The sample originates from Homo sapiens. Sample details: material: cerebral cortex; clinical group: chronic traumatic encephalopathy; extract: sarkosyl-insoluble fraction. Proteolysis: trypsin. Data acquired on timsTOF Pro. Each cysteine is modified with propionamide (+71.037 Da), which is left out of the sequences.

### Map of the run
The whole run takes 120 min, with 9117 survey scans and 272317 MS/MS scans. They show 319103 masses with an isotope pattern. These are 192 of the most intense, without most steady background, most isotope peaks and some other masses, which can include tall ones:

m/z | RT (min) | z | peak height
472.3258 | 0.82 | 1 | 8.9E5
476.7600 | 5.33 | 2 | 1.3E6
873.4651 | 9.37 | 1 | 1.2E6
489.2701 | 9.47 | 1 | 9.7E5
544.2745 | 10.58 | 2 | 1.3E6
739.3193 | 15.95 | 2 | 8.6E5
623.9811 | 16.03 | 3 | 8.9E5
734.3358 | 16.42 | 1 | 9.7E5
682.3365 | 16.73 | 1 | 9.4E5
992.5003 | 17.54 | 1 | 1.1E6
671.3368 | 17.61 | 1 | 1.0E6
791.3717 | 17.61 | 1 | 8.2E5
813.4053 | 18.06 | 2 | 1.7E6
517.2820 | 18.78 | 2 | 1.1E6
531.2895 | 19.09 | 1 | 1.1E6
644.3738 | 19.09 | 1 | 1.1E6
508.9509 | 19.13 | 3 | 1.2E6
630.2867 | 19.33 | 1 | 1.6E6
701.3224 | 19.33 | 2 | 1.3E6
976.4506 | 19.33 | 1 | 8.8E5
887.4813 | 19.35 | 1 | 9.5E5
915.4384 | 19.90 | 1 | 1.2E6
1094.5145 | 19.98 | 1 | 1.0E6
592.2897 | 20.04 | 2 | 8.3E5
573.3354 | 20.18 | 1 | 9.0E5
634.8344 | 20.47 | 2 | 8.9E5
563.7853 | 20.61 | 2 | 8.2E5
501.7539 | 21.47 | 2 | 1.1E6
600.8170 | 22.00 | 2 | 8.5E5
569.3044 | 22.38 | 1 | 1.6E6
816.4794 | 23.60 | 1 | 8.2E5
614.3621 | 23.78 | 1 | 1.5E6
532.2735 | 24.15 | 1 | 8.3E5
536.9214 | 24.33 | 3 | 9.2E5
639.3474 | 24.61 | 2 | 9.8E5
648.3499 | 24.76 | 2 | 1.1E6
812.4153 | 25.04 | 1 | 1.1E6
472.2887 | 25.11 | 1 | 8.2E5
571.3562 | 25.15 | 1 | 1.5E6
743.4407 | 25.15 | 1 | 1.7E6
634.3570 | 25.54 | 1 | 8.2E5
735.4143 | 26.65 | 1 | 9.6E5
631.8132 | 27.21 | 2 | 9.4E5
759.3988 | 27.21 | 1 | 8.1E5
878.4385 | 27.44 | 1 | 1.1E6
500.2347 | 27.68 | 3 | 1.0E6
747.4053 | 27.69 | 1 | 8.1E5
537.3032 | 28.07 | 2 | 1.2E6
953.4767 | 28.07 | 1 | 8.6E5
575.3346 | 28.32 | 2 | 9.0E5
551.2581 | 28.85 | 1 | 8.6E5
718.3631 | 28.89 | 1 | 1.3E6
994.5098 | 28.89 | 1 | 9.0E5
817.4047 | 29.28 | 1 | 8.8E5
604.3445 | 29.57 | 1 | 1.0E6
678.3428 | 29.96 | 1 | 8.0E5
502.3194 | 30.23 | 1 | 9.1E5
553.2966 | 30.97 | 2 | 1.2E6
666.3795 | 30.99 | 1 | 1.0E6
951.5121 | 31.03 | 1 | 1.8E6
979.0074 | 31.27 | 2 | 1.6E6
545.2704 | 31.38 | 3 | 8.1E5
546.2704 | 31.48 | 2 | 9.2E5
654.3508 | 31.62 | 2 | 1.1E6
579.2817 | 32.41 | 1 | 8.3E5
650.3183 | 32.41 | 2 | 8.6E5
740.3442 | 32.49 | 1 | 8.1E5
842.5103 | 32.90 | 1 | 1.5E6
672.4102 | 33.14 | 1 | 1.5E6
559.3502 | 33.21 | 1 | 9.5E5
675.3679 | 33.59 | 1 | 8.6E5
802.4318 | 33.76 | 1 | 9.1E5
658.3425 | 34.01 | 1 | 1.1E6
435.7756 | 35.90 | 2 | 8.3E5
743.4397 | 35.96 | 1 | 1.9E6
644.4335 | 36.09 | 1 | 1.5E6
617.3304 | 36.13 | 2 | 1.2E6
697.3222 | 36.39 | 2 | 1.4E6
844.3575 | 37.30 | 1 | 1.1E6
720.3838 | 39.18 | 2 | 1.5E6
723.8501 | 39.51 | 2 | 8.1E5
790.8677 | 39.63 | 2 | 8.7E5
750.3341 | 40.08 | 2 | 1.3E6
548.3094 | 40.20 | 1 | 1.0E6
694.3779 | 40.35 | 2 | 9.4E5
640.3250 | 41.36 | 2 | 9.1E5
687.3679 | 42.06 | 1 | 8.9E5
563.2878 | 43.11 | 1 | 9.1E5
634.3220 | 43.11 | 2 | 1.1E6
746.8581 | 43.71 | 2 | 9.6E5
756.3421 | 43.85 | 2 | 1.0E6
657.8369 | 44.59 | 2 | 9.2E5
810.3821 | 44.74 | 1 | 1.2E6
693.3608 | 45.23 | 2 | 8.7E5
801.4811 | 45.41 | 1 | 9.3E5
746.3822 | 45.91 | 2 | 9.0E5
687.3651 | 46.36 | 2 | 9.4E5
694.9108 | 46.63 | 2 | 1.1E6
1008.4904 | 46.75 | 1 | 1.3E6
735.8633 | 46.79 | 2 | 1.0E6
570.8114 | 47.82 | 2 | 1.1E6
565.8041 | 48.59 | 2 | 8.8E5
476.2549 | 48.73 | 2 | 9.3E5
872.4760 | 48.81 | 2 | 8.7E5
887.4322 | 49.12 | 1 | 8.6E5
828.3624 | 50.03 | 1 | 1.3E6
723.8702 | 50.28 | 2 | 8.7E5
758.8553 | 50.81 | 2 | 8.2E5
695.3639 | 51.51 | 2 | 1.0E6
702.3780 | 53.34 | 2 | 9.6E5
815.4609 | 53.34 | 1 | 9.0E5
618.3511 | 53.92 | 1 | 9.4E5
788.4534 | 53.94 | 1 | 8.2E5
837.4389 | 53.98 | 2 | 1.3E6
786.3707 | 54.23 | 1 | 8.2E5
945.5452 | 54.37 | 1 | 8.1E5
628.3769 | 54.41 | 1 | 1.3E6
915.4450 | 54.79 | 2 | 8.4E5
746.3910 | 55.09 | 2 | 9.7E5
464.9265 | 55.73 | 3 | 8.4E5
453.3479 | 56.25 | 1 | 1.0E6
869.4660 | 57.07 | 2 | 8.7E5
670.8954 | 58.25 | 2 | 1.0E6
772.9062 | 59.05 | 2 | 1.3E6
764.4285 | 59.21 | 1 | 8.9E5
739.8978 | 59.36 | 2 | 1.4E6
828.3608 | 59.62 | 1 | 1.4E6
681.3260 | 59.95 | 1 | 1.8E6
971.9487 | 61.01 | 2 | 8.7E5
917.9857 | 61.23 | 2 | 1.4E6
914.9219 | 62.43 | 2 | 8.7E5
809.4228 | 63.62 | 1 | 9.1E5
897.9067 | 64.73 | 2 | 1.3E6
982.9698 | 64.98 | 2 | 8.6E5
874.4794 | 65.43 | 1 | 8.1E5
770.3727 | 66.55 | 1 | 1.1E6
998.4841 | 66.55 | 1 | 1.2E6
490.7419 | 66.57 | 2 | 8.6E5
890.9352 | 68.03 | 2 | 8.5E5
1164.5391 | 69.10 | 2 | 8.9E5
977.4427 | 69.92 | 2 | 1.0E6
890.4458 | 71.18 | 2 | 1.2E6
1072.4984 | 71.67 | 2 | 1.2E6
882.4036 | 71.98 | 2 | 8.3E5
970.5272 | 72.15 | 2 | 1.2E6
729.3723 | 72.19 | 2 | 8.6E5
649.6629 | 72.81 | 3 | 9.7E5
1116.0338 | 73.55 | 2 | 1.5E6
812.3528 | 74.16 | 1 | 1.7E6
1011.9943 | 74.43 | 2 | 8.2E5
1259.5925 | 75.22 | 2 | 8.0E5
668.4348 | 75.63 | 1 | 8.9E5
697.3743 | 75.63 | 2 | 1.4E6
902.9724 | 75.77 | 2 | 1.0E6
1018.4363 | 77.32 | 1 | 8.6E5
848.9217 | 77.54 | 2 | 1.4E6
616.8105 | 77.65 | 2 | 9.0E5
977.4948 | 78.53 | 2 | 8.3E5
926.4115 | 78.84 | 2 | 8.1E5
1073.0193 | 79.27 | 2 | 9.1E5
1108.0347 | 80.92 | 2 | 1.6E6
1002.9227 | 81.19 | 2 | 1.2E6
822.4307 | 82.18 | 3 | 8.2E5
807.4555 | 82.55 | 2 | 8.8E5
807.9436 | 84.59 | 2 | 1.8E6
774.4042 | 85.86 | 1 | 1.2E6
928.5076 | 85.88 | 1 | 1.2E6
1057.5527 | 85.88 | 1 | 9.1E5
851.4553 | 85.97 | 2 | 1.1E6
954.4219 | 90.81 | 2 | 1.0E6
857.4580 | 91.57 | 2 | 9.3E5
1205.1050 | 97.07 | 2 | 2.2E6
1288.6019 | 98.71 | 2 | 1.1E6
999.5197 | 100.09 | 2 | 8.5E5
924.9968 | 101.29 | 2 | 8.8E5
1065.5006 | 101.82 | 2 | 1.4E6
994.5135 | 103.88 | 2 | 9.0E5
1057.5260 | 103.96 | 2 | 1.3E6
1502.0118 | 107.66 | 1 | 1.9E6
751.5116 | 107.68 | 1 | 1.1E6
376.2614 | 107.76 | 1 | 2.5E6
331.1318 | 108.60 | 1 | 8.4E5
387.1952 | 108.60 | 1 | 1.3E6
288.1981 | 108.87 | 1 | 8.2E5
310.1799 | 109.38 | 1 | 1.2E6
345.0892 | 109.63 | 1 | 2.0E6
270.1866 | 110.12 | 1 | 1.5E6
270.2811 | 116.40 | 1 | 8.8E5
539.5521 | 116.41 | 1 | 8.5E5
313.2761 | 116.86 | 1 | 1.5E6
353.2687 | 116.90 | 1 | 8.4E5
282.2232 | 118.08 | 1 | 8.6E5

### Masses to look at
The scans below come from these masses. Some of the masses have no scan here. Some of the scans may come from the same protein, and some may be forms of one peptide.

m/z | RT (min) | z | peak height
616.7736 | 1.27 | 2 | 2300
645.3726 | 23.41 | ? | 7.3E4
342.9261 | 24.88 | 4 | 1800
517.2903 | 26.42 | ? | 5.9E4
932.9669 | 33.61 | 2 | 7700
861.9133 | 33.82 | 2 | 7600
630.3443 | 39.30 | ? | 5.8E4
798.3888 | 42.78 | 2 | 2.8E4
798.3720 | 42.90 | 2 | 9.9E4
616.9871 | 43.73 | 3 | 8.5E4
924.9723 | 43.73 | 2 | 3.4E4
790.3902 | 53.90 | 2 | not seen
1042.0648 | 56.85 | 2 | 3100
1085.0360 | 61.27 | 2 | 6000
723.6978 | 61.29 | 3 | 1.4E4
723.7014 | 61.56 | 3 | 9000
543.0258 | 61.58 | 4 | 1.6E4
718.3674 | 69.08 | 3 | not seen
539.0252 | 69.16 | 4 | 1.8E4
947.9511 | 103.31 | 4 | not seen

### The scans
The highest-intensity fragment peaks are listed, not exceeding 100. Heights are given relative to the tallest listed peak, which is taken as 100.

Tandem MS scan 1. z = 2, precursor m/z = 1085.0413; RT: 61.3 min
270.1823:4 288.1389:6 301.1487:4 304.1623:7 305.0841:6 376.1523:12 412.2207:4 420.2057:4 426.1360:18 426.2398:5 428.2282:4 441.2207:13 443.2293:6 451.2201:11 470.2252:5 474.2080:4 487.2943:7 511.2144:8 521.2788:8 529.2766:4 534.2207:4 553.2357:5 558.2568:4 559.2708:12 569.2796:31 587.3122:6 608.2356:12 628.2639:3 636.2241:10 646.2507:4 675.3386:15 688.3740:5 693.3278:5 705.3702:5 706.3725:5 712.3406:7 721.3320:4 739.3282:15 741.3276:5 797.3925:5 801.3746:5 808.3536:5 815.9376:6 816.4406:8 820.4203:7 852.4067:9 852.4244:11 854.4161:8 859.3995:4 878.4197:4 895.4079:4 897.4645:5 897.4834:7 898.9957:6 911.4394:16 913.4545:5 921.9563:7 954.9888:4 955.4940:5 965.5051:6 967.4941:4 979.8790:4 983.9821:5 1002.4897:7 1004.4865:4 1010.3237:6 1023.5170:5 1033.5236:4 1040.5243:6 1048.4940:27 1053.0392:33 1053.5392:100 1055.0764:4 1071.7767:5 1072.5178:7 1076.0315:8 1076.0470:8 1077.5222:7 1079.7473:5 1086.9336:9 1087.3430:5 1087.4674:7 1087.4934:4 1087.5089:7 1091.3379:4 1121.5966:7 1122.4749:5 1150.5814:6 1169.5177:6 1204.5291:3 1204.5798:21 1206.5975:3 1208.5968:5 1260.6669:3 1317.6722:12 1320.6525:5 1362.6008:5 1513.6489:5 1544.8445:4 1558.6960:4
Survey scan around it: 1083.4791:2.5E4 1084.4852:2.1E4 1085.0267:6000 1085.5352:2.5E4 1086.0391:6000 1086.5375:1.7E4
Plausible peptides:
1. IM(+15.99)DYSLLLGVHNIDQHER (very strong, 99%)
Peak labels: 1053.0392 precursor-CH4SO(2+), 569.2796 y4, 1048.4940 y8, 1204.5798 y10, 426.1360 int(M(+15.99)DY), 911.4394 y7, 675.3386 b6-CH4SO, 739.3282 b6, 441.2207 y3, 376.1523 b3, 1317.6722 y11, 608.2356 b5-H2O, 852.4244 b7, 1076.0315 precursor-H2O(2+), 816.4406 y14(2+)+i, 1121.5966 b10, 304.1623 y2, 815.9376 y14(2+), 965.5051 b8, 897.4645 y15(2+), 797.3925 y6, 955.4940 y16(2+)+i, 270.1823 int(LGV), 721.3320 b6-H2O, 954.9888 y16(2+)

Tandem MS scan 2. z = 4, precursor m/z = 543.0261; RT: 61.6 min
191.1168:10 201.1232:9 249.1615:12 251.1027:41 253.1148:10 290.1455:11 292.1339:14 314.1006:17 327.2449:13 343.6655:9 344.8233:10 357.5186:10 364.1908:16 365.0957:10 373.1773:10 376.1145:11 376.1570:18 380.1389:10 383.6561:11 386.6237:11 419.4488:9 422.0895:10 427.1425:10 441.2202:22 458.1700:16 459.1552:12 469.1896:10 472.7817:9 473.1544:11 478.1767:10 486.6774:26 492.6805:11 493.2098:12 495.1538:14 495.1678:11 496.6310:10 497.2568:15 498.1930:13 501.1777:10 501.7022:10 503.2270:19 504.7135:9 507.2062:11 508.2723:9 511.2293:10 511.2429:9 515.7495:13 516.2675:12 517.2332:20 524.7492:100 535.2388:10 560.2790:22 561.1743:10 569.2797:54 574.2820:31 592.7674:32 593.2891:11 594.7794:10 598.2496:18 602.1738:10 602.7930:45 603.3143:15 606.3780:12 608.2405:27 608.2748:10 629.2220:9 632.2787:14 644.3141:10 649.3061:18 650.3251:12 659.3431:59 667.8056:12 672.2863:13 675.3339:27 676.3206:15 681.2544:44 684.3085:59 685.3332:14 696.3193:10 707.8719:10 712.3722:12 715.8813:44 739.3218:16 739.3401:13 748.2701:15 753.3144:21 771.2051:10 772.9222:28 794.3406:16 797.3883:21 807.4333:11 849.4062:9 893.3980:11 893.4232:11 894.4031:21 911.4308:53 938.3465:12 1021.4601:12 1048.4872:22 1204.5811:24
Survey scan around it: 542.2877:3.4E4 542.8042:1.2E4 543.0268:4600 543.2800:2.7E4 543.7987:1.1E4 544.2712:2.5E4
Same neutral mass as scan 1, at another charge and at about the same time. The peaks in common include scan 1's b3, b6, y3, y4, y6, y7, y8 and y10.
Plausible peptides:
1. IM(+15.99)DYSLLLGVHNIDQHER (very strong, 99%)
Peak labels: 524.7492 y8(2+), 659.3431 y11(2+), 684.3085 y5, 569.2797 y4, 911.4308 y7, 602.7930 y10(2+), 715.8813 y12(2+), 574.2820 y9(2+), 608.2405 b5-H2O, 675.3339 b6-CH4SO, 1204.5811 y10, 441.2202 y3, 1048.4872 y8, 894.4031 y7-NH3, 797.3883 y6, 376.1570 b3, 739.3401 b6, 515.7495 y8-H2O(2+), 650.3251 y11-H2O(2+), 893.4232 y7-H2O, 807.4333 y14-NH3(2+)

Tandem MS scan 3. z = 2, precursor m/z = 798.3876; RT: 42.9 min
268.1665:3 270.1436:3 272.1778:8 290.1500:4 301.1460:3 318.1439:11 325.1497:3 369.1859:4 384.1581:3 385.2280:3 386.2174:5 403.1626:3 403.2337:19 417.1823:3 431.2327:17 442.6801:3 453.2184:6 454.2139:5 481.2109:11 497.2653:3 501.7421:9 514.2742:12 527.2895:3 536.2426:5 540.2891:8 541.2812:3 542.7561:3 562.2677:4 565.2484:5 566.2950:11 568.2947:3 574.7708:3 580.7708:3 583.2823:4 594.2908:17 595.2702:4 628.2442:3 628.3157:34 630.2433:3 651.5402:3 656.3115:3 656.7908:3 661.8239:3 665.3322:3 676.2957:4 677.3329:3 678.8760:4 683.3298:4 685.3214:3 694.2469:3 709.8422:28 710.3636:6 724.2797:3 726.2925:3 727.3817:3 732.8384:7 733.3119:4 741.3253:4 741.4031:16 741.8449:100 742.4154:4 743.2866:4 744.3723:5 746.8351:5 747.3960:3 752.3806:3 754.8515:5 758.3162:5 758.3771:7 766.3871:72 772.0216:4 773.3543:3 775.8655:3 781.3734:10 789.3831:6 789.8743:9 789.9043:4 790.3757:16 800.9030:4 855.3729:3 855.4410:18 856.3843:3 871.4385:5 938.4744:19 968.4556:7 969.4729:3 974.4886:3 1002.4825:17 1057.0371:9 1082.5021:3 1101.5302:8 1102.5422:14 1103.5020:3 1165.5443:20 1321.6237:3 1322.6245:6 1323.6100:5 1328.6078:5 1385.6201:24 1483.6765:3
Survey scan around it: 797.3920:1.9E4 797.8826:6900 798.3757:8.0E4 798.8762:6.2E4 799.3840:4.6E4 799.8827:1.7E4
Plausible peptides:
1. LPGYYM(+15.99)NLNQNPR (very strong, 99%)
Peak labels: 741.8449 y12(2+), 766.3871 precursor-CH4SO(2+), 628.3157 y5, 709.8422 y12-CH4SO(2+), 1385.6201 y11, 1165.5443 y9, 403.2337 a4, 855.4410 y7, 431.2327 b4, 594.2908 b5, 1002.4825 y8, 790.3757 precursor-NH3(2+)+i, 741.4031 y6, 514.2742 y4, 566.2950 a5, 318.1439 int(PGY), 481.2109 int(PGYY), 789.8743 precursor-NH3(2+), 501.7421 y8(2+), 968.4556 b8, 789.3831 precursor-H2O(2+), 1328.6078 y10, 386.2174 y3, 741.3253 b6, 583.2823 y9(2+), 369.1859 y3-NH3, 574.7708 y9-NH3(2+), 677.3329 b6-CH4SO, 1321.6237 y11-CH4SO, 384.1581 int(GYY), 855.3729 b7, 1082.5021 b9, 628.2442 int(PGYYM(+15.99)), 268.1665 b3

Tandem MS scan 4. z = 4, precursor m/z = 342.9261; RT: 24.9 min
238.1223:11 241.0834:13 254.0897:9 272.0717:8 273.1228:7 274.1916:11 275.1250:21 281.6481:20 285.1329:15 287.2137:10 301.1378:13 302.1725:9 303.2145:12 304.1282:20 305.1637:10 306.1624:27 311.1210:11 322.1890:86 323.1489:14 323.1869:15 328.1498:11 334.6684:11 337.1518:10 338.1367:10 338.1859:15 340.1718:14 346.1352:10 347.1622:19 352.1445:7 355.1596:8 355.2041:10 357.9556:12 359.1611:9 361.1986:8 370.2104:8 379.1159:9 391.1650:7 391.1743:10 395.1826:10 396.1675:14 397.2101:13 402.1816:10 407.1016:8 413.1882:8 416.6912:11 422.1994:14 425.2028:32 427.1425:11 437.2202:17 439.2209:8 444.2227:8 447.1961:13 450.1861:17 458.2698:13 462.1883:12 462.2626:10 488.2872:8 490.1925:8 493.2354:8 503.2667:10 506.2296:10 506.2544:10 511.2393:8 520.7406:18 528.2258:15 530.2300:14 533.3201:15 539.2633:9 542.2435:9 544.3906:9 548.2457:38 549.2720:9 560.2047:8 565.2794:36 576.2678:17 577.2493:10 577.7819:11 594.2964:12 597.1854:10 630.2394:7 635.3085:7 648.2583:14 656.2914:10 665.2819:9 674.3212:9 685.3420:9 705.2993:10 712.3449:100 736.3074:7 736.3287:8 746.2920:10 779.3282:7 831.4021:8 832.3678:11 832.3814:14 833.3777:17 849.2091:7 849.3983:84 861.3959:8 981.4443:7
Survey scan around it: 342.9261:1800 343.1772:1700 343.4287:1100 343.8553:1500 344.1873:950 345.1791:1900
Plausible peptides:
1. LTPAHHFQDFR (very strong, 99%)
Peak labels: 712.3449 y5, 322.1890 y2, 849.3983 y6, 548.2457 y4-NH3, 565.2794 y4, 425.2028 y6(2+), 520.7406 y8-NH3(2+), 437.2202 y3, 528.2258 int(HFQD), 832.3678 y6-NH3, 577.7819 y9(2+), 416.6912 y6-NH3(2+), 305.1637 y2-NH3, 493.2354 int(AHHF), 831.4021 y6-H2O, 391.1650 int(FQD)

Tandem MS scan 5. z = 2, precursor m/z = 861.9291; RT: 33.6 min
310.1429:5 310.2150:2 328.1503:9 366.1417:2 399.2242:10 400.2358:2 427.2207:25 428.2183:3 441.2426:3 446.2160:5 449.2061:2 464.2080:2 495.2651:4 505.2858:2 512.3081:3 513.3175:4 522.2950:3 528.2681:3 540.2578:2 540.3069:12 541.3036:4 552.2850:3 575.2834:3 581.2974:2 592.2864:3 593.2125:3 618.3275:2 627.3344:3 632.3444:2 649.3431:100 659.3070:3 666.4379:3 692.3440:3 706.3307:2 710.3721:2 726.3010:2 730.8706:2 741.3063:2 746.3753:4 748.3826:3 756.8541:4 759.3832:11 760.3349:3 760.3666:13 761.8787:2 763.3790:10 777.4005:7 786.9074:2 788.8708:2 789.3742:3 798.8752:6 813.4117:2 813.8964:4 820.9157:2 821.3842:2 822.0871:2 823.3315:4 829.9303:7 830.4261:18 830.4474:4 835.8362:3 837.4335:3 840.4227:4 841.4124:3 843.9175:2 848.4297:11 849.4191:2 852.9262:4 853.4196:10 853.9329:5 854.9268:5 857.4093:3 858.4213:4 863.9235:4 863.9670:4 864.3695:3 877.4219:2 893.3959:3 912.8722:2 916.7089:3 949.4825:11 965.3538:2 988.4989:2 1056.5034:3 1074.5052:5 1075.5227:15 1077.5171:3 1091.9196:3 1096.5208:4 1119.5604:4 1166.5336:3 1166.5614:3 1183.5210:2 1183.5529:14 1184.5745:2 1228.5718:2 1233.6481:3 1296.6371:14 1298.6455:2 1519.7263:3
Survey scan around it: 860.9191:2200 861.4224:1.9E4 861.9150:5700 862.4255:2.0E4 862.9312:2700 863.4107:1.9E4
Plausible peptides:
1. PTEVLSM(+15.99)TAQPGPGHGK (very strong, 99%)
Peak labels: 649.3431 y7, 427.2207 b4, 1183.5529 y12, 1296.6371 y13, 760.3666 b15(2+), 540.3069 b5, 848.4297 y9, 949.4825 y10, 853.4196 precursor-NH3(2+), 399.2242 a4, 328.1503 b3, 777.4005 y8, 829.9303 precursor-CH4SO(2+), 310.1429 b3-H2O, 1074.5052 b10, 446.2160 int(PGPGH), 495.2651 y5, 852.9262 precursor-H2O(2+), 1119.5604 y12-CH4SO, 1096.5208 y11, 627.3344 b6, 1056.5034 b10-H2O, 1166.5336 y12-NH3, 512.3081 a5, 1519.7263 b15, 857.4093 b8-H2O, 522.2950 b5-H2O, 789.3742 b16(2+)+i, 592.2864 y12(2+), 552.2850 y6, 540.2578 y11-NH3(2+), 710.3721 b7-CH4SO, 449.2061 int(LSM(+15.99)T), 788.8708 b16(2+), 813.4117 y16(2+), 1228.5718 b12

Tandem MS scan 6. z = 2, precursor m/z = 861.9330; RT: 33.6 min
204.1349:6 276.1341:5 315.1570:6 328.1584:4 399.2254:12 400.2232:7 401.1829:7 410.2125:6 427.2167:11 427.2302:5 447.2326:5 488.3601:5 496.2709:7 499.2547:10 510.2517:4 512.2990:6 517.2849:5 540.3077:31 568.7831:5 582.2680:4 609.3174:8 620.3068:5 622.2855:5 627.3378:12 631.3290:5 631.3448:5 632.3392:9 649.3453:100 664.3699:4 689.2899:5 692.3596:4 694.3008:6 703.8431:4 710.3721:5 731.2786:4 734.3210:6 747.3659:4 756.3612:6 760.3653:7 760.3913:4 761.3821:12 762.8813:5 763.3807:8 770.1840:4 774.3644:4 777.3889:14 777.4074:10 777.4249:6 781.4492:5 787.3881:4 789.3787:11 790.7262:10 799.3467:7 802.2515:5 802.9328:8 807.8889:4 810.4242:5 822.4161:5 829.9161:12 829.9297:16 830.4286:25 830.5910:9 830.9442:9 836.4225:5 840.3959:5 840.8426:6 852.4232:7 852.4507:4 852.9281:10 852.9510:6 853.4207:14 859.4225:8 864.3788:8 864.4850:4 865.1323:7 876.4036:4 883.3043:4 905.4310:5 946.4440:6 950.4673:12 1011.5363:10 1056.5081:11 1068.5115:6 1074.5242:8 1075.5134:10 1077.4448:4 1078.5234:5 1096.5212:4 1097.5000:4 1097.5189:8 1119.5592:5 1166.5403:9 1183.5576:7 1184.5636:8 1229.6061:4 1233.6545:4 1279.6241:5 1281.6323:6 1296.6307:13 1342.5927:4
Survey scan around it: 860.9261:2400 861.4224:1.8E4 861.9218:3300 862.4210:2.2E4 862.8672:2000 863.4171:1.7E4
Same precursor as scan 5 and at about the same time. Recurring here: that scan's b6, b10, b15(2+), y7, y8, y11, y12 and y13.
Plausible peptides:
1. PTEVLSM(+15.99)TAQPGPGHGK (very strong, 99%)
Peak labels: 649.3453 y7, 540.3077 b5, 830.4286 precursor-CH4SO(2+)+i, 829.9297 precursor-CH4SO(2+), 853.4207 precursor-NH3(2+), 1296.6307 y13, 399.2254 a4, 627.3378 b6, 1056.5081 b10-H2O, 427.2167 b4, 777.4074 y8, 852.9281 precursor-H2O(2+), 1166.5403 y12-NH3, 609.3174 b6-H2O, 1074.5242 b10, 763.3807 y15(2+)+i, 1184.5636 y12+i, 760.3653 b15(2+), 1183.5576 y12, 756.3612 b7-H2O, 946.4440 b9, 204.1349 y2, 1279.6241 y13-NH3, 762.8813 y15(2+), 1119.5592 y12-CH4SO, 1078.5234 y11-H2O, 710.3721 b7-CH4SO, 1096.5212 y11, 774.3644 b7

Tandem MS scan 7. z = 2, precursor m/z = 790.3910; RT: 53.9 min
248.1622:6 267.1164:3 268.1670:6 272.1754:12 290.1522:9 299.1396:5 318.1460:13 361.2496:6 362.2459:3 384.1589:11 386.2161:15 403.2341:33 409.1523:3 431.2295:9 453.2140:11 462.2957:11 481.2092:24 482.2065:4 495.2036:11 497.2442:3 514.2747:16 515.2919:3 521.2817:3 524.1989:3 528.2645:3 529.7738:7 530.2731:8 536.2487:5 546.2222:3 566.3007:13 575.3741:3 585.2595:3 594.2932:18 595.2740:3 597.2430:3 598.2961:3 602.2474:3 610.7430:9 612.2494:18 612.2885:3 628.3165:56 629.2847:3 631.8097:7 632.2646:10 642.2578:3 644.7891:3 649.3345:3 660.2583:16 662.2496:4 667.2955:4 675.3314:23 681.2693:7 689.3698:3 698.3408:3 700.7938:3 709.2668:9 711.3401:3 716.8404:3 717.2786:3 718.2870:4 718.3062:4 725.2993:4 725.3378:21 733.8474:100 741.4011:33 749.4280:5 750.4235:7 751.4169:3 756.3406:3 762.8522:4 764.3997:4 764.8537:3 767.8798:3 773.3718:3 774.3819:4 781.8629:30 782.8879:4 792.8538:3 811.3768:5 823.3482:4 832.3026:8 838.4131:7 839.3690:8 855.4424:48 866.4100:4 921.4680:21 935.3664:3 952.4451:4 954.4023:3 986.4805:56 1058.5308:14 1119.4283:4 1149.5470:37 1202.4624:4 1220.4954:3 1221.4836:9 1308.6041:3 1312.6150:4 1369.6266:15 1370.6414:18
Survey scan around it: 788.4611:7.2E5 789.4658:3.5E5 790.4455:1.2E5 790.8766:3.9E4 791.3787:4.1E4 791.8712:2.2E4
Compared with scan 3, this peptide measures about 15.99 Da lighter. Recurring here: scan 3's b3, b4, b5, y3, y4, y5, y6 and y7. Shifted by that mass: that scan's b6 to 725.3378, b7 to 839.3690, y8 to 986.4805, y9 to 1149.5470, y10 to 1312.6150.
Plausible peptides:
1. LPGYYMNLNQNPR (very strong, 99%)
Peak labels: 733.8474 y12(2+), 986.4805 y8, 628.3165 y5, 855.4424 y7, 1149.5470 y9, 741.4011 y6, 403.2341 a4, 481.2092 int(PGYY), 725.3378 b6, 612.2494 int(PGYYM), 594.2932 b5, 1370.6414 y11+i, 514.2747 y4, 386.2161 y3, 1369.6266 y11, 318.1460 int(PGY), 566.3007 a5, 272.1754 y2, 384.1589 int(GYY), 431.2295 b4, 839.3690 b7, 838.4131 y7-NH3, 268.1670 b3, 811.3768 a7, 1312.6150 y10, 497.2442 y4-NH3, 1308.6041 b11, 409.1523 int(YMN)

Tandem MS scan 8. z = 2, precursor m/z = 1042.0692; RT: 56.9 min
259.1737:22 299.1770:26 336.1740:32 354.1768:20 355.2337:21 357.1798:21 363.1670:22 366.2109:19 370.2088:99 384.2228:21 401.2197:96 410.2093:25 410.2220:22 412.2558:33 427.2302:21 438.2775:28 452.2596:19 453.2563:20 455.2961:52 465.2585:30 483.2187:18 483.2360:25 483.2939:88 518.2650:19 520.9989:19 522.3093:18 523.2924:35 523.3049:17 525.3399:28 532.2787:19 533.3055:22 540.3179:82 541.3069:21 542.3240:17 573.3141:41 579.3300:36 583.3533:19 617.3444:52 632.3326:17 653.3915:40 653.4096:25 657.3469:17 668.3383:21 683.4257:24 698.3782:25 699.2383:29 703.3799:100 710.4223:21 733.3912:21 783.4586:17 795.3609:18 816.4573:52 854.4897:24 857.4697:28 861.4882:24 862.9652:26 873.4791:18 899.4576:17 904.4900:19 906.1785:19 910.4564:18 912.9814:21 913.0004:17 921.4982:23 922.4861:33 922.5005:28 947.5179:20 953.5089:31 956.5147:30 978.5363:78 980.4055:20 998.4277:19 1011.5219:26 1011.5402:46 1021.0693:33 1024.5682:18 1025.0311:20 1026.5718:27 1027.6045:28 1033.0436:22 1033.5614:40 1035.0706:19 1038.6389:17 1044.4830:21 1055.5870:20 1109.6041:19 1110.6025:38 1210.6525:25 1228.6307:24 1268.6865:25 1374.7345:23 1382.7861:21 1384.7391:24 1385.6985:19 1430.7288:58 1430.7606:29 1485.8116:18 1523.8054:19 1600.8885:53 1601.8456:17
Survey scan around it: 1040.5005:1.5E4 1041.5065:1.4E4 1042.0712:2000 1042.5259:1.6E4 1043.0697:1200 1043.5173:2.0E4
Plausible peptides:
1. GAIQLGIGYTVGHLSSKPER (very strong, 99%)
Peak labels: 703.3799 y6, 370.2088 b4, 401.2197 y3, 483.2939 b5, 540.3179 b6, 1430.7288 y13, 455.2961 a5, 816.4573 y7, 653.3915 b7, 1033.5614 precursor-NH3(2+), 523.2924 b6-NH3, 412.2558 int(IQLG), 953.5089 y8, 956.5147 b10-H2O, 857.4697 y16(2+), 1210.6525 y11, 921.4982 y17(2+), 1033.0436 precursor-H2O(2+), 355.2337 int(IQL), 710.4223 b8, 912.9814 y17-NH3(2+), 1055.5870 b11-H2O, 1109.6041 y10, 522.3093 b6-H2O, 873.4791 b9

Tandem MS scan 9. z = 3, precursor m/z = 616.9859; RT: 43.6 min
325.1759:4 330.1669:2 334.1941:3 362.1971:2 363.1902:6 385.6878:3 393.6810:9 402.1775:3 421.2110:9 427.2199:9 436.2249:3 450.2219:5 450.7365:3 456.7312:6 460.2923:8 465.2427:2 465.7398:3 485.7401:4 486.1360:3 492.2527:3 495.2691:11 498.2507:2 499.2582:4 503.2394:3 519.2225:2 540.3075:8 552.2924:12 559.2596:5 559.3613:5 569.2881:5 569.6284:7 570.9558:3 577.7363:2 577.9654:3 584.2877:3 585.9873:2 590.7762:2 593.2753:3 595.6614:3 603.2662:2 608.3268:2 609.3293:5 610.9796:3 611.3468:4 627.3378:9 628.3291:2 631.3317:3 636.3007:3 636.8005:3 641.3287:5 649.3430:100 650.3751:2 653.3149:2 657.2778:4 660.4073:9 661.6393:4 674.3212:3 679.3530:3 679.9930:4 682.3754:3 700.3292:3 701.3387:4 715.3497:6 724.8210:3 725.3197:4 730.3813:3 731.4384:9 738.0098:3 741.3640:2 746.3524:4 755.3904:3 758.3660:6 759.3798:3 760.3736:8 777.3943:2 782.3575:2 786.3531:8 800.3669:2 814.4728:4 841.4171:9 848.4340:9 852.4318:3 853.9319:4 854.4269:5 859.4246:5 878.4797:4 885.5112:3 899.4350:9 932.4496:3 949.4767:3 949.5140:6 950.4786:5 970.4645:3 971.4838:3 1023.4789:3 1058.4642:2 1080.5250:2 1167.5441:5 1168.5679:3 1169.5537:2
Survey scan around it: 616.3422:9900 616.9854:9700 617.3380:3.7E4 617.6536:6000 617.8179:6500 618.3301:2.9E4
Relative to scan 5, this peptide measures about 126.09 Da heavier. Shared peaks include that scan's y5, y6, y7, y8, y9 and y10.
Plausible peptides:
1. AAPTEVLSMTAQPGPGHGK (very strong, 99%)
Peak labels: 649.3430 y7, 552.2924 y6, 495.2691 y5, 848.4340 y9, 427.2199 int(PTEV), 627.3378 int(PTEVLS), 760.3736 y8-NH3, 569.2881 b6, 854.4269 y17(2+)+i, 1167.5441 y12, 325.1759 y7(2+), 853.9319 y17(2+), 746.3524 y15-NH3(2+), 503.2394 int(PGPGHG), 949.4767 y10, 682.3754 b7, 584.2877 y12(2+), 932.4496 y10-NH3, 610.9796 precursor-H2O(3+), 330.1669 int(TEV), 1080.5250 y11, 777.3943 y8

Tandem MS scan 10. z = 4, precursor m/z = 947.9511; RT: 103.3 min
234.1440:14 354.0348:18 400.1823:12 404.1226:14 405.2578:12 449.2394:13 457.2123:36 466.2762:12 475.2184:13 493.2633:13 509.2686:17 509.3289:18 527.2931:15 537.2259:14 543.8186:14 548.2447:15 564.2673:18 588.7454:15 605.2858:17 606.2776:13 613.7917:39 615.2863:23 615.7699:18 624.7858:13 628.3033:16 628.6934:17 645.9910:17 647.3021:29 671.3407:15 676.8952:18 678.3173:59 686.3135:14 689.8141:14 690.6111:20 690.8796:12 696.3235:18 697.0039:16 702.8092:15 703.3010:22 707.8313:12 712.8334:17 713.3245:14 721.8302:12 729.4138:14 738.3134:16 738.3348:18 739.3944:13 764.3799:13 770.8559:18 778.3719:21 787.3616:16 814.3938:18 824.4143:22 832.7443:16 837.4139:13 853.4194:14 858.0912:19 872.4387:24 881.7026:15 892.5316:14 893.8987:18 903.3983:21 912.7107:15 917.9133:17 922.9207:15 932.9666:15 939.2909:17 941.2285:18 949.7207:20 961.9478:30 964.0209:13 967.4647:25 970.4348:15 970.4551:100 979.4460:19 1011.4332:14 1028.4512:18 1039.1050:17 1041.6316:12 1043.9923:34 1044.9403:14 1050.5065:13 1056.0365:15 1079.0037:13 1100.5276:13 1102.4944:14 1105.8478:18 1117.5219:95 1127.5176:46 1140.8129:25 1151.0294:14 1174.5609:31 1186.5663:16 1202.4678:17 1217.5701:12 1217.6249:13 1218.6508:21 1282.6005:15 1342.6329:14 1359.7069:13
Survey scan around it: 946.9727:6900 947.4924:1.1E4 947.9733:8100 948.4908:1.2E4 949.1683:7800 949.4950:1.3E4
Plausible peptides:
1. DVLM(+15.99)QDFYVVESIFFPSEGSNLTPAHHFQDFR (strong, 90%)
Peak labels: 970.4551 y17(2+), 1117.5219 y19(2+), 1127.5176 b9, 457.2123 b4-H2O, 1043.9923 y18(2+), 961.9478 y17-NH3(2+), 647.3021 y17(3+), 696.3235 y18(3+), 1028.4512 b8, 628.3033 y10(2+), 548.2447 y4-NH3, 475.2184 b4, 1217.5701 y21(2+)

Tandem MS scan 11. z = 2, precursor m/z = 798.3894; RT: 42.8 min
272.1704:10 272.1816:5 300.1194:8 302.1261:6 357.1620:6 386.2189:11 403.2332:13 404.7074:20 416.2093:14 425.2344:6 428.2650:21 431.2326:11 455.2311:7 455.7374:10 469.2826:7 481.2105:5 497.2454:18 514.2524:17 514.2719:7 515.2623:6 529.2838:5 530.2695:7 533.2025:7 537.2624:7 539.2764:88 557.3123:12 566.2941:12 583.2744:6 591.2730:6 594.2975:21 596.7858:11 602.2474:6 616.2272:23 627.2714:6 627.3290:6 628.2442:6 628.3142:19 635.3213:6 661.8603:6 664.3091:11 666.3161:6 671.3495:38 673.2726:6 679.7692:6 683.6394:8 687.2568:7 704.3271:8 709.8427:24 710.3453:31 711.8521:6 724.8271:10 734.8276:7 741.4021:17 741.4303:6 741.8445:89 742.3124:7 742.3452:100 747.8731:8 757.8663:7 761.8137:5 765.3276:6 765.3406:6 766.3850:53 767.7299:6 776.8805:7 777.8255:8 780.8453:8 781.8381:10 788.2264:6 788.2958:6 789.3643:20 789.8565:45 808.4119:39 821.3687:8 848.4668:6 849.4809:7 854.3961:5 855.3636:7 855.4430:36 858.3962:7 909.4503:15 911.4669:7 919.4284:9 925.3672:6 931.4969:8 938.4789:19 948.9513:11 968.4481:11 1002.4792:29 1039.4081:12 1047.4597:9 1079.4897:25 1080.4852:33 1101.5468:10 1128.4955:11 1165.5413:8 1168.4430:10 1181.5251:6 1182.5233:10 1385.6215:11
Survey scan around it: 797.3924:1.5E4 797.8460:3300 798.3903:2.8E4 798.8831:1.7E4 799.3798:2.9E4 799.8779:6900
The same precursor as scan 3 and at about the same time. The peaks in common include scan 3's y5, y6, y7, y8, y9, y9(2+), y11 and y12(2+).
Plausible peptides:
1. LPGYYM(+15.99)NLNQNPR (very strong, 99%)
Peak labels: 742.3452 y12(2+)+i, 741.8445 y12(2+), 766.3850 precursor-CH4SO(2+), 855.4430 y7, 710.3453 y12-CH4SO(2+)+i, 1002.4792 y8, 709.8427 y12-CH4SO(2+), 594.2975 b5, 938.4789 y8-CH4SO, 628.3142 y5, 497.2454 y4-NH3, 741.4021 y6, 403.2332 a4, 566.2941 a5, 1385.6215 y11, 968.4481 b8, 386.2189 y3, 431.2326 b4, 272.1704 y2, 1101.5468 y9-CH4SO, 1165.5413 y9, 514.2719 y4, 855.3636 b7, 583.2744 y9(2+), 628.2442 int(PGYYM(+15.99)), 481.2105 int(PGYY)

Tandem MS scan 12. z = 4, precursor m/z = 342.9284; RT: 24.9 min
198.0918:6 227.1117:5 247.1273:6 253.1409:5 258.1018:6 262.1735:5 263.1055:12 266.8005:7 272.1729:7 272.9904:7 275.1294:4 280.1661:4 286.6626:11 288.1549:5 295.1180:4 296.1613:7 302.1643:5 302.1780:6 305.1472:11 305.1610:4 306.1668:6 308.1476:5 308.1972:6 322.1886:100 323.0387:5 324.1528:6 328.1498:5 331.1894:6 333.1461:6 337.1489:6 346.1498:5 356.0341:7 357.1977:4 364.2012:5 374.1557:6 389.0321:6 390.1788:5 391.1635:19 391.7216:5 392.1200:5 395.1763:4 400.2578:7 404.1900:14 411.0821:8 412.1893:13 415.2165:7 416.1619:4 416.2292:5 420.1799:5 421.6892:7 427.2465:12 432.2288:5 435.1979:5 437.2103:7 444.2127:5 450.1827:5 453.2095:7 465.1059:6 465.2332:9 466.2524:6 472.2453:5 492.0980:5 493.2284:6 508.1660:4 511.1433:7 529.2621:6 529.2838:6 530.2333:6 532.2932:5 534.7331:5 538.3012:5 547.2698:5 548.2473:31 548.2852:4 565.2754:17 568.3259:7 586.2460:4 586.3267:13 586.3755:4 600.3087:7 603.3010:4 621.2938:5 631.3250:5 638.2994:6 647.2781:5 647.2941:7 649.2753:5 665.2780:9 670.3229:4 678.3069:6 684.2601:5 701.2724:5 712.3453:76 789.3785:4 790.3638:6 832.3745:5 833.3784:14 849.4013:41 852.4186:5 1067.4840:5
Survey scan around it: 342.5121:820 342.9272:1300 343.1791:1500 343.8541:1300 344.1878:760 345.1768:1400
Same precursor as scan 4 and at about the same time. The peaks in common include scan 4's y2, y3, y4, y5 and y6.
Plausible peptides:
1. LTPAHHFQDFR (very strong, 99%)
Peak labels: 322.1886 y2, 712.3453 y5, 849.4013 y6, 548.2473 y4-NH3, 391.1635 int(FQD), 565.2754 y4, 437.2103 y3, 529.2621 y8(2+), 832.3745 y6-NH3, 547.2698 y4-H2O, 305.1610 y2-NH3

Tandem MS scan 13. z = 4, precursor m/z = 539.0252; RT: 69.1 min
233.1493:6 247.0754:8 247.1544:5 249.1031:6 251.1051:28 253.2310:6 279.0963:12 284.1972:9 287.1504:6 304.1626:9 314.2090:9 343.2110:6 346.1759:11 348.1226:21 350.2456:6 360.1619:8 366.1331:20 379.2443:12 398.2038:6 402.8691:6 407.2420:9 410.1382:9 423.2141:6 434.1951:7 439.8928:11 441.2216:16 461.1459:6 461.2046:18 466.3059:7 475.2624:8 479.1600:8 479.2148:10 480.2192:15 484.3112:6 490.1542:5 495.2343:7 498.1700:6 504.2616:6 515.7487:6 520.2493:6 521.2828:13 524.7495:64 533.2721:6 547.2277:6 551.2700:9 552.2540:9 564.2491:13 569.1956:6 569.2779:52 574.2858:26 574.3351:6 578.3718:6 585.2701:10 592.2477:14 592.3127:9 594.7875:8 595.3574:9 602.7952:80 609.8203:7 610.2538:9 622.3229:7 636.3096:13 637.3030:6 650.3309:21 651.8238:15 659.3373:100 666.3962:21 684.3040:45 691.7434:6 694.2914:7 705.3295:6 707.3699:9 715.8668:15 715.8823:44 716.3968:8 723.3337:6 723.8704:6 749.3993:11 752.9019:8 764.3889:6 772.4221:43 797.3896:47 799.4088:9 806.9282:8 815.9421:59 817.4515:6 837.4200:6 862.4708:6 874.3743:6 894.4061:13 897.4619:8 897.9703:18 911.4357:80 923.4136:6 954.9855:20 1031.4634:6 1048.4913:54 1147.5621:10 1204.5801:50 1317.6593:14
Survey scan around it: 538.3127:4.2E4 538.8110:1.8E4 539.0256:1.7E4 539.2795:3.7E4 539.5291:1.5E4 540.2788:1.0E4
Compared with scan 1, the neutral mass is about 16.00 Da lighter. Shared peaks include that scan's y6, y7, y8, y10, y11, y14(2+), y15(2+) and y16(2+). Moved by the same mass: that scan's b3 to 360.1619, b6 to 723.3337.
Plausible peptides:
1. IMDYSLLLGVHNIDQHER (very strong, 99%)
Peak labels: 659.3373 y11(2+), 602.7952 y10(2+), 911.4357 y7, 524.7495 y8(2+), 815.9421 y14(2+), 1048.4913 y8, 569.2779 y4, 1204.5801 y10, 797.3896 y6, 684.3040 y5, 715.8823 y12(2+), 772.4221 y13(2+), 251.1051 int(YS), 574.2858 y9(2+), 650.3309 y11-H2O(2+), 366.1331 int(DYS), 954.9855 y16(2+), 441.2216 y3, 480.2192 int(HNID), 1317.6593 y11, 592.2477 b5-H2O, 894.4061 y7-NH3, 279.0963 int(DY), 439.8928 y11(3+), 1147.5621 y9, 479.2148 int(DYSL), 410.1382 int(MDY), 407.2420 int(LGVH), 284.1972 int(LLG), 610.2538 b5, 304.1626 y2, 314.2090 int(SLL), 552.2540 y4-NH3, 707.3699 y12-NH3(2+), 551.2700 y4-H2O, 806.9282 y14-H2O(2+), 360.1619 b3, 897.4619 y15(2+), 247.0754 int(MD), 1031.4634 y8-NH3, 705.3295 b6-H2O, 515.7487 y8-H2O(2+), 423.2141 y3-H2O, 723.3337 b6

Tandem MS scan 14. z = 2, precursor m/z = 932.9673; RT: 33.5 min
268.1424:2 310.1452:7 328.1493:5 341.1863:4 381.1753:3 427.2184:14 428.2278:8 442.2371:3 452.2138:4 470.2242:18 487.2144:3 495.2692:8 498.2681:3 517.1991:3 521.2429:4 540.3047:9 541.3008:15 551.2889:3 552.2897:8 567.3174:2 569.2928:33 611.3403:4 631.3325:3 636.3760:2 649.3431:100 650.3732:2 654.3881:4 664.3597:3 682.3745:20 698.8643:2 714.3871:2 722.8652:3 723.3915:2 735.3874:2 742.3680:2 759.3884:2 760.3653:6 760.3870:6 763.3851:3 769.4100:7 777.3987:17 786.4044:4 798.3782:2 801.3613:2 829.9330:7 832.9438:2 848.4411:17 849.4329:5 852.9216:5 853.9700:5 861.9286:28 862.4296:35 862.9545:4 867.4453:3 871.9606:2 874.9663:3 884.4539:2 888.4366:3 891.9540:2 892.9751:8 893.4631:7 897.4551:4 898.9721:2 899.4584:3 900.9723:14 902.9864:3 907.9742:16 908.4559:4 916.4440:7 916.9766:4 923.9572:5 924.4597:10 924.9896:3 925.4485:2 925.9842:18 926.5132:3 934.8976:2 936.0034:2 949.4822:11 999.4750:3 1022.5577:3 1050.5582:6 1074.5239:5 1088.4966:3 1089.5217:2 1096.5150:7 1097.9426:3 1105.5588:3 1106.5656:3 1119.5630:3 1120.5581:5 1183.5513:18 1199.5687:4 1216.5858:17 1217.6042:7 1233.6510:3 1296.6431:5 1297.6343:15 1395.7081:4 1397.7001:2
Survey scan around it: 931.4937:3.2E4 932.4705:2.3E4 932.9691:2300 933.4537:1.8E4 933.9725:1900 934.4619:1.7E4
Compared with scan 9, the neutral mass is about 15.98 Da heavier. Recurring here: scan 9's b6, b7, y5, y6, y7, y8, y9 and y10. Shifted by that mass, divided by the ion's charge: that scan's y11 to 1096.5150, y12 to 1183.5513, y17(2+) to 861.9286.
Plausible peptides:
1. AAPTEVLSM(+15.99)TAQPGPGHGK (very strong, 99%)
Peak labels: 649.3431 y7, 862.4296 y17(2+)+i, 569.2928 b6, 861.9286 y17(2+), 682.3745 b7, 470.2242 b5, 1183.5513 y12, 1216.5858 b12, 777.3987 y8, 848.4411 y9, 541.3008 a6, 900.9723 precursor-CH4SO(2+), 427.2184 int(PTEV), 949.4822 y10, 924.4597 precursor-NH3(2+), 540.3047 int(PTEVL), 552.2897 y6, 495.2692 y5, 829.9330 y17-CH4SO(2+), 1096.5150 y11, 916.4440 b9, 769.4100 b8, 760.3653 y8-NH3, 328.1493 int(PTE), 923.9572 precursor-H2O(2+), 852.9216 y17-H2O(2+), 1296.6431 y13, 1120.5581 y12-CH4SO+i, 452.2138 b5-H2O, 341.1863 b4, 897.4551 y18(2+), 1199.5687 b12-NH3, 1395.7081 y14, 1119.5630 y12-CH4SO, 551.2889 b6-H2O, 999.4750 b10-H2O, 664.3597 b7-H2O, 888.4366 y18-H2O(2+)

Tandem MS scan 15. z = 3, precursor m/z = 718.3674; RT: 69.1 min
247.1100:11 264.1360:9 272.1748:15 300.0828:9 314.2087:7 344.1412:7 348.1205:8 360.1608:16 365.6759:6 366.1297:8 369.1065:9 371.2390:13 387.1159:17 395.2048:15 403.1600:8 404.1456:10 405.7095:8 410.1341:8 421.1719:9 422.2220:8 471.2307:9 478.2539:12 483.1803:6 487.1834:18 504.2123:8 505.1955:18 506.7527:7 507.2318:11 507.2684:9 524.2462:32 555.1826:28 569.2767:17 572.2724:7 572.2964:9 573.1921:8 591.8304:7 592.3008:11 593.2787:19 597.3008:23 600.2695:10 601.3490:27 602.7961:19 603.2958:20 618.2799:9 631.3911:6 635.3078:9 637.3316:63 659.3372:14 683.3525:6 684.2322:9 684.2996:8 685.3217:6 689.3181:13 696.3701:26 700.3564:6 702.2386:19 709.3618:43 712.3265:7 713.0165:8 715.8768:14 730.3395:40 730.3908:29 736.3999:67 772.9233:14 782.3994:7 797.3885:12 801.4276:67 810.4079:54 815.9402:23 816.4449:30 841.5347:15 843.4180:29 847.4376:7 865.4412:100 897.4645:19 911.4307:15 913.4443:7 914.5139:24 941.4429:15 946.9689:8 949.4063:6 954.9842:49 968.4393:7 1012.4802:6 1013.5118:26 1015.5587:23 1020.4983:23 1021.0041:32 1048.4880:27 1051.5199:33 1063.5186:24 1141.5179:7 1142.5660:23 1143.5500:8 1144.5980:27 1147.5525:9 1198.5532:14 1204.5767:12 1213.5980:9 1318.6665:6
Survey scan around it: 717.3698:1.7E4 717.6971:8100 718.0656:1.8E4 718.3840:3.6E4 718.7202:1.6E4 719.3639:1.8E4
Same neutral mass as scan 13, at another charge and at about the same time. The peaks in common include scan 13's y9, y10, y10(2+), y11(2+), y12(2+), y14(2+), y15(2+) and y16(2+).
Plausible peptides:
1. IMDYSLLLGVHNIDQHER (very strong, 99%)
Peak labels: 954.9842 y16(2+), 1021.0041 y17(2+)+i, 816.4449 y14(2+)+i, 1048.4880 y8, 815.9402 y14(2+), 1020.4983 y17(2+), 603.2958 y10(2+)+i, 602.7961 y10(2+), 897.4645 y15(2+), 569.2767 y4, 360.1608 b3, 911.4307 y7, 659.3372 y11(2+), 715.8768 y12(2+), 1204.5767 y10, 797.3885 y6, 1147.5525 y9, 684.2996 y5

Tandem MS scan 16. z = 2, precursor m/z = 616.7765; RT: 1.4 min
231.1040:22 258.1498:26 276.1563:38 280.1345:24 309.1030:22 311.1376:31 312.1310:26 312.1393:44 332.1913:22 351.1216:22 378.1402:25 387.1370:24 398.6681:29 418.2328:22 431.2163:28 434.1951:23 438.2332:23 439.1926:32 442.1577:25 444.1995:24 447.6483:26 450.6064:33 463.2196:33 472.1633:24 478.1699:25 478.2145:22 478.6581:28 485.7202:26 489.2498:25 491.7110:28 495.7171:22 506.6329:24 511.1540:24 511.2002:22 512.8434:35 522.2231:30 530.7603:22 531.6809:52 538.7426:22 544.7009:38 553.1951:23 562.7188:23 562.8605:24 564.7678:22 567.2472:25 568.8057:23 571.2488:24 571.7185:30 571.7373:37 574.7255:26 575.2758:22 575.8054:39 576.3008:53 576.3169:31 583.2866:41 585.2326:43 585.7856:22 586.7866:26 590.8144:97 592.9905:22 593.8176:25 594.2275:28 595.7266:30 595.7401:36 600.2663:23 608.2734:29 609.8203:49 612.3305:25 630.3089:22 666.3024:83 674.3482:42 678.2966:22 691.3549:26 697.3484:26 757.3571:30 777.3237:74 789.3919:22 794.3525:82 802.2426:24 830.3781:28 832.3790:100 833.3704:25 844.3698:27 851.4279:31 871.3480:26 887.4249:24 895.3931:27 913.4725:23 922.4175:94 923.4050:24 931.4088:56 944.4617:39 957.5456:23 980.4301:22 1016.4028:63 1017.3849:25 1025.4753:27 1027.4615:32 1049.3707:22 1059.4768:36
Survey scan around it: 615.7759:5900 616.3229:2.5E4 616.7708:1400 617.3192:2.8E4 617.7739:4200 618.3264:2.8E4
Plausible peptides:
1. (-17.03)-QAQGAQSTSDEK (strong, 90%)
Peak labels: 922.4175 y9, 666.3024 y6, 794.3525 y7, 777.3237 y7-NH3, 276.1563 y2, 439.1926 b5, 311.1376 b3, 258.1498 y2-H2O, 567.2472 b6, 478.2145 y4

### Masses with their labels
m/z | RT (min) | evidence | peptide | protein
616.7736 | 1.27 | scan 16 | (-17.03)-QAQGAQSTSDEK | PIP5K1C
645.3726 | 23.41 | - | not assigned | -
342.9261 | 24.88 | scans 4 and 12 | LTPAHHFQDFR | PIP5K1C
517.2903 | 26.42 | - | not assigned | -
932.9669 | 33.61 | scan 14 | AAPTEVLSM(+15.99)TAQPGPGHGK | PIP5K1C
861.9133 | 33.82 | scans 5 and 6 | PTEVLSM(+15.99)TAQPGPGHGK | PIP5K1C
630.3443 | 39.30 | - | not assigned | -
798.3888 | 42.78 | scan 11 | LPGYYM(+15.99)NLNQNPR | PIP5K1C (or a close relative)
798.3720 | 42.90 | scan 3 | LPGYYM(+15.99)NLNQNPR | PIP5K1C (or a close relative)
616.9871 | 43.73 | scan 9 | AAPTEVLSMTAQPGPGHGK | PIP5K1C
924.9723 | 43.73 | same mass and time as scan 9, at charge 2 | AAPTEVLSMTAQPGPGHGK | PIP5K1C
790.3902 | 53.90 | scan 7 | LPGYYMNLNQNPR | PIP5K1C (or a close relative)
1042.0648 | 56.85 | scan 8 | GAIQLGIGYTVGHLSSKPER | PIP5K1C
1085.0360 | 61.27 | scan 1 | IM(+15.99)DYSLLLGVHNIDQHER | PIP5K1C
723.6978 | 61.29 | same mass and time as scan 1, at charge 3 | IM(+15.99)DYSLLLGVHNIDQHER | PIP5K1C
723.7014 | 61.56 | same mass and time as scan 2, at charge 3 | IM(+15.99)DYSLLLGVHNIDQHER | PIP5K1C
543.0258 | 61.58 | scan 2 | IM(+15.99)DYSLLLGVHNIDQHER | PIP5K1C
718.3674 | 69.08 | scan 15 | IMDYSLLLGVHNIDQHER | PIP5K1C
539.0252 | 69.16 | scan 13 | IMDYSLLLGVHNIDQHER | PIP5K1C
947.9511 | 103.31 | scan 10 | DVLM(+15.99)QDFYVVESIFFPSEGSNLTPAHHFQDFR | PIP5K1C

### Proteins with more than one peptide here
- Scans 1, 2, 3, 4, 5, 6, 7, 8, 9, 10, 11, 12, 13, 14, 15 and 16: 8 peptides of Phosphatidylinositol 4-phosphate 5-kinase type-1 gamma (PIP5K1C, O60331). These scans cover residues 38-56, 81-132, 202-214, 314-331 and 334-345 of its 668 residues. 1 of the peptides could also come from a close relative.